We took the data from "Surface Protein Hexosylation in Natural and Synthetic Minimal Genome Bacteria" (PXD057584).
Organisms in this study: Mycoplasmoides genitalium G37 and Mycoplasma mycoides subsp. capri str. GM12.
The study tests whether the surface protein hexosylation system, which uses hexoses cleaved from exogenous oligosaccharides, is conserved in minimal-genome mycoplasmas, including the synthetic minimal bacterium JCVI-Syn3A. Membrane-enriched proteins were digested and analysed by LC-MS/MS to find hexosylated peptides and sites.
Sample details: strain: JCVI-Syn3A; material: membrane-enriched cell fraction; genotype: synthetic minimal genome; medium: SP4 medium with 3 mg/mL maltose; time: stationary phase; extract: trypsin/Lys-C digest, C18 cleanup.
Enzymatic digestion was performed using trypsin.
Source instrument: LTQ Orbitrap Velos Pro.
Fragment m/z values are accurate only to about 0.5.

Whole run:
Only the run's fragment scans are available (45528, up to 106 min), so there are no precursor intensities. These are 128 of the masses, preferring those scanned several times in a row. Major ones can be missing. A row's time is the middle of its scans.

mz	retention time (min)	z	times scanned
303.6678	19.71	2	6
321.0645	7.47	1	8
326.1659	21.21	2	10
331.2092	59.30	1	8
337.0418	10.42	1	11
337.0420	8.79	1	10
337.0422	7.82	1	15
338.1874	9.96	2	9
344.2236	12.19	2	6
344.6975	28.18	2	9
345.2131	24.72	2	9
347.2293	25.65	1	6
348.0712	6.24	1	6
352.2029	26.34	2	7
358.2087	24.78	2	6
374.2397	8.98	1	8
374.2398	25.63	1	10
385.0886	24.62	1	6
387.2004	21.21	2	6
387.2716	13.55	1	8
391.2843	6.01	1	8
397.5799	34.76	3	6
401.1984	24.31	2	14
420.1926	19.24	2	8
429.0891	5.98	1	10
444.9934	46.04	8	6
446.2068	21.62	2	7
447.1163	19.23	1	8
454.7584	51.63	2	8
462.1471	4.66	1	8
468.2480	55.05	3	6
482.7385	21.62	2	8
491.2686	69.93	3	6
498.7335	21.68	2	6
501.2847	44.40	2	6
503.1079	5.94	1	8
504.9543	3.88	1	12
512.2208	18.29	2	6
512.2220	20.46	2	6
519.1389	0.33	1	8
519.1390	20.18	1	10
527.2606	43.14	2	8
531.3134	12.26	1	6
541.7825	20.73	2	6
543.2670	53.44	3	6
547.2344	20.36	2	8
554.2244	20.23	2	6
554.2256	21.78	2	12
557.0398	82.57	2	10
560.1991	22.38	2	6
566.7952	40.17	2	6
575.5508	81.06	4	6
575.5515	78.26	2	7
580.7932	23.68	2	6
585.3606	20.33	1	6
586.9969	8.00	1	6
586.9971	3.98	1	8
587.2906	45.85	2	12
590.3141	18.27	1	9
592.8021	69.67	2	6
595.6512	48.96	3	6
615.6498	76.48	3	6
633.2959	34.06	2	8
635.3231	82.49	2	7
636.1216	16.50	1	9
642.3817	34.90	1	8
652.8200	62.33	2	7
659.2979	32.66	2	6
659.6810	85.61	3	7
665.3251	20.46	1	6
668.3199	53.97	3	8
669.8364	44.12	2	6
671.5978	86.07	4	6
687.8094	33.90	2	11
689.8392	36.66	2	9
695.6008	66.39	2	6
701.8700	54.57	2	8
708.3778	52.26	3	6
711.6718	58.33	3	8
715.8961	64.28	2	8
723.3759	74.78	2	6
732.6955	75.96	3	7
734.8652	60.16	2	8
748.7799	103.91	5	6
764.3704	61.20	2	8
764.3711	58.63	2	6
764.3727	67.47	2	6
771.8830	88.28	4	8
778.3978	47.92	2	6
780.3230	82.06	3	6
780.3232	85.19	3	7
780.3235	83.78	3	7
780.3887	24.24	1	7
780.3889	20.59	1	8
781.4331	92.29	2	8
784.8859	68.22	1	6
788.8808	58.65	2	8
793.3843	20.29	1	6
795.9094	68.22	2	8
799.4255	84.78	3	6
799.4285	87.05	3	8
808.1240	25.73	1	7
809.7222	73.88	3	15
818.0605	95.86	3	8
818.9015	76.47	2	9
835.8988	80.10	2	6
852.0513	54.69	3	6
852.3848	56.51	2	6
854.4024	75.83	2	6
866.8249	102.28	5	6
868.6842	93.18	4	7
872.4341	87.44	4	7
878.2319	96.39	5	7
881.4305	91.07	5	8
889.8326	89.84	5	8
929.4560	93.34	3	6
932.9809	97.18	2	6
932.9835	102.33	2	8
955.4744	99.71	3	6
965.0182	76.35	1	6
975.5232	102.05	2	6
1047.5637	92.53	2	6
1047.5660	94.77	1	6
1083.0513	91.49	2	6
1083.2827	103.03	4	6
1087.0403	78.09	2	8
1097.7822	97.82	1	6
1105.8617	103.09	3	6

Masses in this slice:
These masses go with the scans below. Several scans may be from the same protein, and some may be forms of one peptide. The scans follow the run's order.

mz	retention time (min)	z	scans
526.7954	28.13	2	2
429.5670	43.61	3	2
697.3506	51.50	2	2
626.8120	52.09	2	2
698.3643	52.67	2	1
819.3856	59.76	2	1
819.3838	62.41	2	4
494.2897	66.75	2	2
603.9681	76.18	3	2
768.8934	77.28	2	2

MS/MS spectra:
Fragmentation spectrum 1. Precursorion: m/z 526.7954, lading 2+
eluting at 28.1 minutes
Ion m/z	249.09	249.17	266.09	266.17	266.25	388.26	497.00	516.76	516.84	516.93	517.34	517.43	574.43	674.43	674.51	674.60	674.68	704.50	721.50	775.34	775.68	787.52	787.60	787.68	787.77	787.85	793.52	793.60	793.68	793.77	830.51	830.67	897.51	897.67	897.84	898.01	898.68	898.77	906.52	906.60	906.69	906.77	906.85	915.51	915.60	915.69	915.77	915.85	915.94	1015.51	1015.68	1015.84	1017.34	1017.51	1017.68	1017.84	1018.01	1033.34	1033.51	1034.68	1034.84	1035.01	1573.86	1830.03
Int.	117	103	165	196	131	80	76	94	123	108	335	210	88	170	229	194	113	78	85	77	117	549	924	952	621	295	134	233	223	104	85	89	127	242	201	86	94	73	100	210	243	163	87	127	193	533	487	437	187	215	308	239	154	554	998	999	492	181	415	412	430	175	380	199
ID: HQINQTALK
Probability: 0.90
Protein: Glucose-6-phosphate isomerase (pgi, Q6MTA3, Mycoplasma mycoides)
Labelled peaks:
m/z 249.17: b2-NH3
m/z 266.17: b2
m/z 388.26: b7-H2O 2+
m/z 517.34: parent-H2O 2+
m/z 674.51: y6
m/z 704.50: b6-H2O
m/z 775.68: b7-H2O
m/z 787.68: y7
m/z 793.60: b7
m/z 897.67: y8-H2O
m/z 906.69: b8
m/z 915.69: y8

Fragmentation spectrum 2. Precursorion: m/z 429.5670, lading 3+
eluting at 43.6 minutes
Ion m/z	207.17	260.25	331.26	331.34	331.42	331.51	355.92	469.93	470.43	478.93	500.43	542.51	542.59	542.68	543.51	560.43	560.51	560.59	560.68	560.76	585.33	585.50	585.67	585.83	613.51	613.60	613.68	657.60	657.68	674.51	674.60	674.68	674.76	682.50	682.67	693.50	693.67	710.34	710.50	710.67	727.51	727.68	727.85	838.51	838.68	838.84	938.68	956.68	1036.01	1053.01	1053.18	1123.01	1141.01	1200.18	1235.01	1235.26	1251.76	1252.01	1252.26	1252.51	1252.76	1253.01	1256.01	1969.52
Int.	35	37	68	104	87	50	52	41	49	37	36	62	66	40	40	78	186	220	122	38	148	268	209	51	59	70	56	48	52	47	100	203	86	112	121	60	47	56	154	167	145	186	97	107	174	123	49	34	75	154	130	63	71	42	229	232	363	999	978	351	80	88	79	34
Relative to scan 1, the neutral mass is about 234.10 Da heavier. Recurring here: scan 1's y6. Moved by the same mass: that scan's b2 to 500.43 (b4 here), b8 to 1141.01 (b10 here).
ID: SFHQINQTALK
Probability: 0.85
Protein: Glucose-6-phosphate isomerase (pgi, Q6MTA3, Mycoplasma mycoides)
Labelled peaks:
m/z 260.25: y2
m/z 331.34: y3
m/z 469.93: b8-H2O 2+
m/z 478.93: b8 2+
m/z 500.43: b4
m/z 542.59: y5-H2O
m/z 560.59: y5
m/z 613.60: b5
m/z 657.68: y6-NH3
m/z 674.68: y6
m/z 710.50: b6-NH3
m/z 727.68: b6
m/z 838.68: b7-NH3
m/z 938.68: b8-H2O
m/z 956.68: b8
m/z 1053.01: y9
m/z 1141.01: b10

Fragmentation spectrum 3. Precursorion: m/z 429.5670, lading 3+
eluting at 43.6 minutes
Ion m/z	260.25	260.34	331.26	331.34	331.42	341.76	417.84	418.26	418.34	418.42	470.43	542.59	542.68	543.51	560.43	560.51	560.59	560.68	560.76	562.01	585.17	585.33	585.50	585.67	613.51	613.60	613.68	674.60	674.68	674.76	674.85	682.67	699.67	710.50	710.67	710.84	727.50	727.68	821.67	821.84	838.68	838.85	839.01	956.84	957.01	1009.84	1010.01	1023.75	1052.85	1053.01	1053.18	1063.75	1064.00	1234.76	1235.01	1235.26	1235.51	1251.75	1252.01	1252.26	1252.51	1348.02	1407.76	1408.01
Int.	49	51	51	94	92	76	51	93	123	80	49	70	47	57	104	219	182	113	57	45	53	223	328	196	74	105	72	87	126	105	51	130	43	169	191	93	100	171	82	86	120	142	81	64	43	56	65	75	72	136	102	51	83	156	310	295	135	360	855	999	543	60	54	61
ID: SFHQINQTALK
Probability: 0.30
Protein: Glucose-6-phosphate isomerase (pgi, Q6MTA3, Mycoplasma mycoides), if the peptide is right
Labelled peaks:
m/z 260.34: y2
m/z 331.34: y3
m/z 542.59: y5-H2O
m/z 560.51: y5
m/z 613.60: b5
m/z 674.68: y6
m/z 727.68: b6
m/z 956.84: b8
m/z 1009.84: b9-H2O
m/z 1053.01: y9

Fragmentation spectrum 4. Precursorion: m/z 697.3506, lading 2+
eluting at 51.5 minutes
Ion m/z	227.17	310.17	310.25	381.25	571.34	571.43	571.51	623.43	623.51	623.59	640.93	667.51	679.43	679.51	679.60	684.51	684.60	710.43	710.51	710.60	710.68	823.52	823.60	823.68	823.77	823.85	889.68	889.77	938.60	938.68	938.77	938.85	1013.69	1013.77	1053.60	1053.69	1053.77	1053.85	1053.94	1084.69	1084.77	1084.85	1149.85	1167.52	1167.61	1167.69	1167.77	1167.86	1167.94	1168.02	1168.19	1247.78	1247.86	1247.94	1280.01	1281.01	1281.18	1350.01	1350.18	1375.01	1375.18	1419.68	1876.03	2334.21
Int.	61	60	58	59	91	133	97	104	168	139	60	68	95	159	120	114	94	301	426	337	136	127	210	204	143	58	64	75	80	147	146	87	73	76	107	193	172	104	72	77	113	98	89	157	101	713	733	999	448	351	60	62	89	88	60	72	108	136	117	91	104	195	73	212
ID: LINDDLSNQAYK
Probability: 0.90
Protein: Glucose-6-phosphate isomerase (pgi, Q6MTA3, Mycoplasma mycoides)
Labelled peaks:
m/z 227.17: b2
m/z 310.17: y2
m/z 381.25: y3
m/z 571.43: b5
m/z 623.51: y5
m/z 640.93: y11 2+
m/z 667.51: b6-NH3
m/z 684.51: b6
m/z 710.51: y6
m/z 823.60: y7
m/z 938.68: y8
m/z 1013.77: b9
m/z 1053.69: y9
m/z 1084.77: b10
m/z 1149.85: y10-H2O
m/z 1167.86: y10
m/z 1247.86: b11
m/z 1281.01: y11

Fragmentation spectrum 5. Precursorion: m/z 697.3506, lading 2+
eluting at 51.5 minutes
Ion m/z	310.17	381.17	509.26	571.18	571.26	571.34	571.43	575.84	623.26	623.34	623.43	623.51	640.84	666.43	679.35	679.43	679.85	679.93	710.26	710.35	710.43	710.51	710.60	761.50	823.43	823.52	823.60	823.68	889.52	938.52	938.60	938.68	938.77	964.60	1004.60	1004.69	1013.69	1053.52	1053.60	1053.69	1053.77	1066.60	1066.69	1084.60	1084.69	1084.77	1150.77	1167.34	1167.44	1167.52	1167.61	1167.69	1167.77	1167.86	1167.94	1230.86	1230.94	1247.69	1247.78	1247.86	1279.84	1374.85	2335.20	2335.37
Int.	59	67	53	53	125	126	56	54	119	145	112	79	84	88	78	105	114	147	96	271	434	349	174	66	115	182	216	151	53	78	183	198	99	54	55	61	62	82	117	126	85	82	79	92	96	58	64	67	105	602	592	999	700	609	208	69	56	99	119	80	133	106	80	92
The same precursor as scan 4 and at about the same time. Shared peaks include that scan's y3, y5, y6, y7, y8, y9, y10 and y11 2+.
ID: LINDDLSNQAYK
Probability: 0.99
Protein: Glucose-6-phosphate isomerase (pgi, Q6MTA3, Mycoplasma mycoides)
Labelled peaks:
m/z 310.17: y2
m/z 381.17: y3
m/z 509.26: y4
m/z 571.34: b5
m/z 623.34: y5
m/z 640.84: y11 2+
m/z 666.43: b6-H2O
m/z 710.43: y6
m/z 823.60: y7
m/z 938.68: y8
m/z 1013.69: b9
m/z 1053.69: y9
m/z 1066.60: b10-H2O
m/z 1084.69: b10
m/z 1150.77: y10-NH3
m/z 1167.69: y10
m/z 1230.86: b11-NH3
m/z 1247.78: b11

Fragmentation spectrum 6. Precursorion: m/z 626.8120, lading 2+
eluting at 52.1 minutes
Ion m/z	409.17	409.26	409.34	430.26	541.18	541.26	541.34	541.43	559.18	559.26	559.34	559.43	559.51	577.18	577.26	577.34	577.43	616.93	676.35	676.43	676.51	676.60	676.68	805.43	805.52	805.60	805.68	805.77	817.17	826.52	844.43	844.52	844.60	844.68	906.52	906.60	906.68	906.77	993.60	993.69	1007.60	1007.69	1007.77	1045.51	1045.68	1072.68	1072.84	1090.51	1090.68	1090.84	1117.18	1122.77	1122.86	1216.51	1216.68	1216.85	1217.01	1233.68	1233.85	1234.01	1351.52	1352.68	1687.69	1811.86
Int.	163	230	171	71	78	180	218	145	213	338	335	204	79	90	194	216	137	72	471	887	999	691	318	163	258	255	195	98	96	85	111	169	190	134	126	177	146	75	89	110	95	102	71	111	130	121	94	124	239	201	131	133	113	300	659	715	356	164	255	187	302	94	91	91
ID: SGTTTEPGISFR
Probability: 0.90
Protein: Glucose-6-phosphate isomerase (pgi, Q6MTA3, Mycoplasma mycoides)
Labelled peaks:
m/z 409.26: y3
m/z 430.26: b5-H2O
m/z 559.26: b6-H2O
m/z 577.34: b6
m/z 676.51: y6
m/z 805.52: y7
m/z 826.52: b9-H2O
m/z 844.60: b9
m/z 906.60: y8
m/z 1007.69: y9
m/z 1090.68: y10-H2O

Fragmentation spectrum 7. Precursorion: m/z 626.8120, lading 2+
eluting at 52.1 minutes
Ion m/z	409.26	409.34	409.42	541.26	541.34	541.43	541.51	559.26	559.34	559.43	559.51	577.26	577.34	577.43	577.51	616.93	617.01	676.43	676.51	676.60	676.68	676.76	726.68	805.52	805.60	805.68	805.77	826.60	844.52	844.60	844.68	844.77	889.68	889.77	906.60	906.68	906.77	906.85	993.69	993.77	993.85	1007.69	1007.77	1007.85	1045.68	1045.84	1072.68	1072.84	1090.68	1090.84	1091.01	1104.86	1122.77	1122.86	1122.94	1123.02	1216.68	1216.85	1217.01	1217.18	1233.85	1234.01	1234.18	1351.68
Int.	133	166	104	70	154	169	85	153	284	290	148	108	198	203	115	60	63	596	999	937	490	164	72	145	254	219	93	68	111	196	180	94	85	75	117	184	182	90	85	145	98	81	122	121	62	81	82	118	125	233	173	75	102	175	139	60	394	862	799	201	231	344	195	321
Same precursor as scan 6 and at about the same time. Shared peaks include scan 6's b6, b9, y3, y6, y7, y8 and y9.
ID: SGTTTEPGISFR
Probability: 0.90
Protein: Glucose-6-phosphate isomerase (pgi, Q6MTA3, Mycoplasma mycoides)
Labelled peaks:
m/z 409.34: y3
m/z 559.43: b6-H2O
m/z 577.43: b6
m/z 676.51: y6
m/z 805.60: y7
m/z 826.60: b9-H2O
m/z 844.60: b9
m/z 889.68: y8-NH3
m/z 906.68: y8
m/z 1007.77: y9

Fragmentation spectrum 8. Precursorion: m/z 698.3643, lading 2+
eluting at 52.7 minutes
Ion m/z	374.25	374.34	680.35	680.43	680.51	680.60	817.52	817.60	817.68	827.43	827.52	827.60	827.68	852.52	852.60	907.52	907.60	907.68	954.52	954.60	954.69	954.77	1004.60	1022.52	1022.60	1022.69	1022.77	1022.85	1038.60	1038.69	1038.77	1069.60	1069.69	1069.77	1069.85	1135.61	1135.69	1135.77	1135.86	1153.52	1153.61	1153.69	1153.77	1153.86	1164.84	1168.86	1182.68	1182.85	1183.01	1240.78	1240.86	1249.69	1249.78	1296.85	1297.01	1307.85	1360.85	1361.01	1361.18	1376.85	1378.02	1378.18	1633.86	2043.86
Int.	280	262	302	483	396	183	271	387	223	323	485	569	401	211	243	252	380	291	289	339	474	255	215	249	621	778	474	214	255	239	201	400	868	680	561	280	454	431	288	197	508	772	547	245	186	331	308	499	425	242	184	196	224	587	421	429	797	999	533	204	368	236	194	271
ID: VNLDHTNIDINK
Probability: 0.90
Protein: Glucose-6-phosphate isomerase (pgi, Q6MTA3, Mycoplasma mycoides)
Labelled peaks:
m/z 374.25: y3
m/z 680.43: b6
m/z 817.60: y7
m/z 907.60: b8
m/z 954.69: y8
m/z 1004.60: b9-H2O
m/z 1022.69: b9
m/z 1069.69: y9
m/z 1135.69: b10
m/z 1164.84: y10-H2O
m/z 1182.85: y10
m/z 1249.78: b11
m/z 1296.85: y11

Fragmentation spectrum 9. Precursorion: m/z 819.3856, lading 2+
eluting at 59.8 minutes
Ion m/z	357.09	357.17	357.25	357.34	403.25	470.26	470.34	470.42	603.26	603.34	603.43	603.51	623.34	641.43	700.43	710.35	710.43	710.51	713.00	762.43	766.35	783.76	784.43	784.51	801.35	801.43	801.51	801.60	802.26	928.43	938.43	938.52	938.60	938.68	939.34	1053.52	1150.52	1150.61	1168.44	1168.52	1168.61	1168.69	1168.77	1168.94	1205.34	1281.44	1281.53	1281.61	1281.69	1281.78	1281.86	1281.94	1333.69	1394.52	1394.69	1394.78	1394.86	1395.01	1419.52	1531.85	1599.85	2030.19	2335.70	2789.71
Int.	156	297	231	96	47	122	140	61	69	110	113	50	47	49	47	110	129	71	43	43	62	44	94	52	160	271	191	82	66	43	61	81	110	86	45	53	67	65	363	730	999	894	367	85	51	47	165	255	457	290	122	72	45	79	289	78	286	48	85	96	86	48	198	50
Against scan 4, the neutral mass is about 244.07 Da heavier. Shared peaks include that scan's y5, y6, y8, y9 and y11 2+. Moved by the same mass: that scan's b6 to 928.43 (b8 here).
ID: NELIN[Deamidated]DDLSNQAYK
Probability: 0.99
Protein: Glucose-6-phosphate isomerase (pgi, Q6MTA3, Mycoplasma mycoides)
Labelled peaks:
m/z 357.17: b3
m/z 403.25: y7-H2O 2+
m/z 470.34: b4
m/z 623.34: y5
m/z 641.43: y11 2+
m/z 700.43: b6
m/z 710.43: y6
m/z 762.43: y13 2+
m/z 928.43: b8
m/z 938.60: y8
m/z 1053.52: y9
m/z 1150.52: y10-H2O
m/z 1168.61: y10
m/z 1281.69: y11
m/z 1394.69: y12

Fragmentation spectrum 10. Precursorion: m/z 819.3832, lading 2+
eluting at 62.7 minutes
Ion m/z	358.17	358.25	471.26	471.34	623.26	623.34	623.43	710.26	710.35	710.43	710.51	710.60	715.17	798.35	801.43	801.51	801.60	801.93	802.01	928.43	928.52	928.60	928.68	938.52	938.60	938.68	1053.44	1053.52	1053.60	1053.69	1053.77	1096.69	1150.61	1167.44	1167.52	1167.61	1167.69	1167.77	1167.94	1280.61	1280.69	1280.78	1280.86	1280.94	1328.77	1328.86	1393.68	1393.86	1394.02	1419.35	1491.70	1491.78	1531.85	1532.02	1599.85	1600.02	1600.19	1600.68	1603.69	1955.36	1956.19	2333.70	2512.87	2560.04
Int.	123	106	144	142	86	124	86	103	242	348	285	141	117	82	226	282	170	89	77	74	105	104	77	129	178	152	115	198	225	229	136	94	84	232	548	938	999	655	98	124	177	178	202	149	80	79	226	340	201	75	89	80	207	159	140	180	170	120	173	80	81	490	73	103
The same precursor as scan 9, but 3 min later. A modification may sit on another residue here, which would move the fragments between the two sites. Recurring here: scan 9's b8, y5, y6, y8 and y9.
ID: N[Deamidated]ELINDDLSNQAYK
Probability: 0.85
Protein: Glucose-6-phosphate isomerase (pgi, Q6MTA3, Mycoplasma mycoides)
Labelled peaks:
m/z 358.17: b3
m/z 471.26: b4
m/z 623.34: y5
m/z 710.43: y6
m/z 798.35: b7-NH3
m/z 928.52: b8
m/z 938.60: y8
m/z 1053.69: y9
m/z 1150.61: y10-NH3
m/z 1167.69: y10
m/z 1280.86: y11
m/z 1328.77: b12
m/z 1393.86: y12
m/z 1491.70: b13

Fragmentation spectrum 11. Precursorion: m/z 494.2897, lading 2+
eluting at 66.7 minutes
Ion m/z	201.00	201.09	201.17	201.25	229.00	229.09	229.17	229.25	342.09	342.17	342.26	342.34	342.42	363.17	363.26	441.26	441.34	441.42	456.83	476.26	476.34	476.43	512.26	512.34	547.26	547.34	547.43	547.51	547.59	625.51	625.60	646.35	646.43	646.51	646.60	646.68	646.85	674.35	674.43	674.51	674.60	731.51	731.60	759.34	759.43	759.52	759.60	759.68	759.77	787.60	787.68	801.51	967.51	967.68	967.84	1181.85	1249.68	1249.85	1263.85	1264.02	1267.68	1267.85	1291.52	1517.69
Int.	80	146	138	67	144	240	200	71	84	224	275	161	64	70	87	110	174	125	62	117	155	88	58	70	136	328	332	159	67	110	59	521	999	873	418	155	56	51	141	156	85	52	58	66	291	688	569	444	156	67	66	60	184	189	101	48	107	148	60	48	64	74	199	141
ID: DLIVAITDK
Probability: 0.90
Protein: Glucose-6-phosphate isomerase (pgi, Q6MTA3, Mycoplasma mycoides)
Labelled peaks:
m/z 201.09: a2
m/z 229.09: b2
m/z 342.26: b3
m/z 363.26: y3
m/z 441.34: b4
m/z 476.34: y4
m/z 512.34: b5
m/z 547.43: y5
m/z 625.51: b6
m/z 646.43: y6
m/z 759.52: y7

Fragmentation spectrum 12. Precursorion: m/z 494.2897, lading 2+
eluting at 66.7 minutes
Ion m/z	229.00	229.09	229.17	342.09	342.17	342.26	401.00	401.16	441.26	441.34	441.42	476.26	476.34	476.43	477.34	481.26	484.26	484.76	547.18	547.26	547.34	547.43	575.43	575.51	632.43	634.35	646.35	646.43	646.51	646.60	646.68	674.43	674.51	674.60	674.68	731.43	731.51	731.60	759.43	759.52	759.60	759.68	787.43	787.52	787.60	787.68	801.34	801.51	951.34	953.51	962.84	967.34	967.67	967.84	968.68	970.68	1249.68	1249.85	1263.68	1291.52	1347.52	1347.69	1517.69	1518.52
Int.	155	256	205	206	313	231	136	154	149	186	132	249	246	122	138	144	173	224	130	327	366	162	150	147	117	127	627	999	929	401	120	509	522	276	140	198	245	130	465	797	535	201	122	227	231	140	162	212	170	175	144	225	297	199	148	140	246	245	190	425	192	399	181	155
The same precursor as scan 11 and at about the same time. Recurring here: that scan's b2, b3, b4, y4, y5, y6 and y7.
ID: DLIVAITDK
Probability: 0.90
Protein: Glucose-6-phosphate isomerase (pgi, Q6MTA3, Mycoplasma mycoides)
Labelled peaks:
m/z 229.09: b2
m/z 342.17: b3
m/z 441.34: b4
m/z 476.26: y4
m/z 547.34: y5
m/z 646.43: y6
m/z 759.52: y7

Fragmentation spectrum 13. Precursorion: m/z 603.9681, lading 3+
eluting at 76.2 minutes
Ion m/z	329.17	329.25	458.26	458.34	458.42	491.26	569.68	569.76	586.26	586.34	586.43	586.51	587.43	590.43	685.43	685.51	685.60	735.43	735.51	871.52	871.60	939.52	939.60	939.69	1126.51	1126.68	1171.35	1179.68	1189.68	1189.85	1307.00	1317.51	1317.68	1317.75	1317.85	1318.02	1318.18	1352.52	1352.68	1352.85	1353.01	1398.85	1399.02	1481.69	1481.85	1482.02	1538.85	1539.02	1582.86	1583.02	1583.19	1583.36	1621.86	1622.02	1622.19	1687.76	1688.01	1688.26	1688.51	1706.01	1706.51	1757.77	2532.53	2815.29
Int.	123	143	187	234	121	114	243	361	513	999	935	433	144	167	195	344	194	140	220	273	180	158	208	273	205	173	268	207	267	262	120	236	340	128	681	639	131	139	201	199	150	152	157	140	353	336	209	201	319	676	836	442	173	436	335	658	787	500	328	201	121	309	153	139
ID: STDLHSLGQWVQEGPR
Probability: 0.85
Protein: Glucose-6-phosphate isomerase (pgi, Q6MTA3, Mycoplasma mycoides)
Labelled peaks:
m/z 329.25: y3
m/z 458.34: y4
m/z 586.34: y5
m/z 685.51: y6
m/z 871.52: y7
m/z 939.69: b9
m/z 1352.68: b12
m/z 1481.85: b13
m/z 1538.85: b14
m/z 1622.02: y14
m/z 1706.01: y15-NH3

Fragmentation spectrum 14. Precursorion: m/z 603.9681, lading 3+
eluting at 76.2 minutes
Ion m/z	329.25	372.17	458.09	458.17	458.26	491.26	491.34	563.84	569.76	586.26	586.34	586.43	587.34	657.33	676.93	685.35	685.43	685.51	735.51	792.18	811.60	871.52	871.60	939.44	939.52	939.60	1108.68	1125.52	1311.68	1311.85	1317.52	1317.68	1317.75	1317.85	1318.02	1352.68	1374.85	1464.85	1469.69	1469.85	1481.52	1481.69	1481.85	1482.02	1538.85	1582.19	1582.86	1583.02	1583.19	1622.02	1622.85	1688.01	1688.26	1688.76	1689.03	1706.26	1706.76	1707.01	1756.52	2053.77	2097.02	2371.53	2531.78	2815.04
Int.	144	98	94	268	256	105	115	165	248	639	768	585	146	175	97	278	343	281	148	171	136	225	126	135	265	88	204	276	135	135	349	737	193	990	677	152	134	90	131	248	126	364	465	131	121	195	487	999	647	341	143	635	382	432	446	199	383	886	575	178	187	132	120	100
The same precursor as scan 13 and at about the same time. Shared peaks include scan 13's b13, b14, y3, y4, y5, y6, y7 and y14.
ID: STDLHSLGQWVQEGPR
Probability: 0.99
Protein: Glucose-6-phosphate isomerase (pgi, Q6MTA3, Mycoplasma mycoides)
Labelled peaks:
m/z 329.25: y3
m/z 458.17: y4
m/z 491.34: y8-H2O 2+
m/z 586.34: y5
m/z 676.93: b12 2+
m/z 685.43: y6
m/z 811.60: y14 2+ or b8
m/z 871.52: y7
m/z 939.52: b9
m/z 1125.52: b10
m/z 1352.68: b12
m/z 1481.85: b13
m/z 1538.85: b14
m/z 1622.02: y14
m/z 1622.85: y14 iso1

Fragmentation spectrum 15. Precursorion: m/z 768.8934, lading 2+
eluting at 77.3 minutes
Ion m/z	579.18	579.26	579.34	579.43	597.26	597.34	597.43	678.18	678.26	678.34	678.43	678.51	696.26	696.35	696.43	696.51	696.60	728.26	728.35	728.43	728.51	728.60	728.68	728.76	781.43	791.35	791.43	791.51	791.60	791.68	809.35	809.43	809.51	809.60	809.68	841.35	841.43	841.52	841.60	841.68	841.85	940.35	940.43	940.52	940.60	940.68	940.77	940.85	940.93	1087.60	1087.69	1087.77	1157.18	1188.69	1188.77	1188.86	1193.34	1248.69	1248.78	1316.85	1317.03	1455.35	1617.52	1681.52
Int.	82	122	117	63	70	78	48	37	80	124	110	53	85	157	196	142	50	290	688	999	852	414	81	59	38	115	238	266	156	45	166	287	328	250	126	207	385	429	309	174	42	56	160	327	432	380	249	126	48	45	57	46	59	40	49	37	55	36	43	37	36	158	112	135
ID: GYQTFVIPNDIGGR
Probability: 0.99
Protein: Glucose-6-phosphate isomerase (pgi, Q6MTA3, Mycoplasma mycoides)
Labelled peaks:
m/z 579.26: b5-H2O
m/z 597.34: b5
m/z 678.34: b6-H2O
m/z 696.43: b6
m/z 728.43: y7
m/z 781.43: a7
m/z 791.51: b7-H2O
m/z 809.51: b7
m/z 841.52: y8
m/z 940.60: y9
m/z 1087.69: y10
m/z 1188.77: y11
m/z 1248.78: b11
m/z 1316.85: y12

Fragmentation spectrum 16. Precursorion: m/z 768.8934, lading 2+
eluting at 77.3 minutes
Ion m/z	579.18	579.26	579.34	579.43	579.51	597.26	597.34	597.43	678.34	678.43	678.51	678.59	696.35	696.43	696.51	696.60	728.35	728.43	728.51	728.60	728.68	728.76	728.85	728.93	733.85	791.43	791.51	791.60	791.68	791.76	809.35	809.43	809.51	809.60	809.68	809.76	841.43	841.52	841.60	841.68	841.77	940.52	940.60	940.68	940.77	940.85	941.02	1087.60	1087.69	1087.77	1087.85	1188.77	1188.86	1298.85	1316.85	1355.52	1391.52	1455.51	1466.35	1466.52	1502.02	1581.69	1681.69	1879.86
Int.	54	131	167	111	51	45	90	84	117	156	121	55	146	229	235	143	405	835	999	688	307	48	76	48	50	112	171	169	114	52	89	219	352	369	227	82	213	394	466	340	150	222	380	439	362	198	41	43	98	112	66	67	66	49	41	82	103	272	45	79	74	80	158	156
The same precursor as scan 15 and at about the same time. Shared peaks include that scan's b6, b7, y7, y8, y9, y10, y11 and y12.
ID: GYQTFVIPNDIGGR
Probability: 0.90
Protein: Glucose-6-phosphate isomerase (pgi, Q6MTA3, Mycoplasma mycoides)
Labelled peaks:
m/z 579.34: b5-H2O
m/z 597.34: b5
m/z 678.43: b6-H2O
m/z 696.51: b6
m/z 728.51: y7
m/z 791.51: b7-H2O
m/z 809.60: b7
m/z 841.60: y8
m/z 940.68: y9
m/z 1087.77: y10
m/z 1188.77: y11
m/z 1298.85: y12-H2O
m/z 1316.85: y12

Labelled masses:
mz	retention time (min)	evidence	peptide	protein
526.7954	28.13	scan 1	HQINQTALK	pgi
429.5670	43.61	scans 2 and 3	SFHQINQTALK	pgi
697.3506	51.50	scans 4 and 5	LINDDLSNQAYK	pgi
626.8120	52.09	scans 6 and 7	SGTTTEPGISFR	pgi
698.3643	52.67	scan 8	VNLDHTNIDINK	pgi
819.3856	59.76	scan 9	NELIN[Deamidated]DDLSNQAYK	pgi
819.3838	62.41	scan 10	N[Deamidated]ELINDDLSNQAYK	pgi
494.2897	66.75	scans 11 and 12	DLIVAITDK	pgi
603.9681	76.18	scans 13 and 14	STDLHSLGQWVQEGPR	pgi
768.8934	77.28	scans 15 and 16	GYQTFVIPNDIGGR	pgi

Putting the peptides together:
- Scans 1, 2, 4, 5, 6, 7, 8, 9, 10, 11, 12, 13, 14, 15 and 16: 9 peptides of Glucose-6-phosphate isomerase (pgi, Q6MTA3, Mycoplasma mycoides). These scans cover residues 4-15, 133-144, 161-169, 182-195, 226-239, 294-309 and 345-355 of its 427 residues. Scan 3 may belong here too.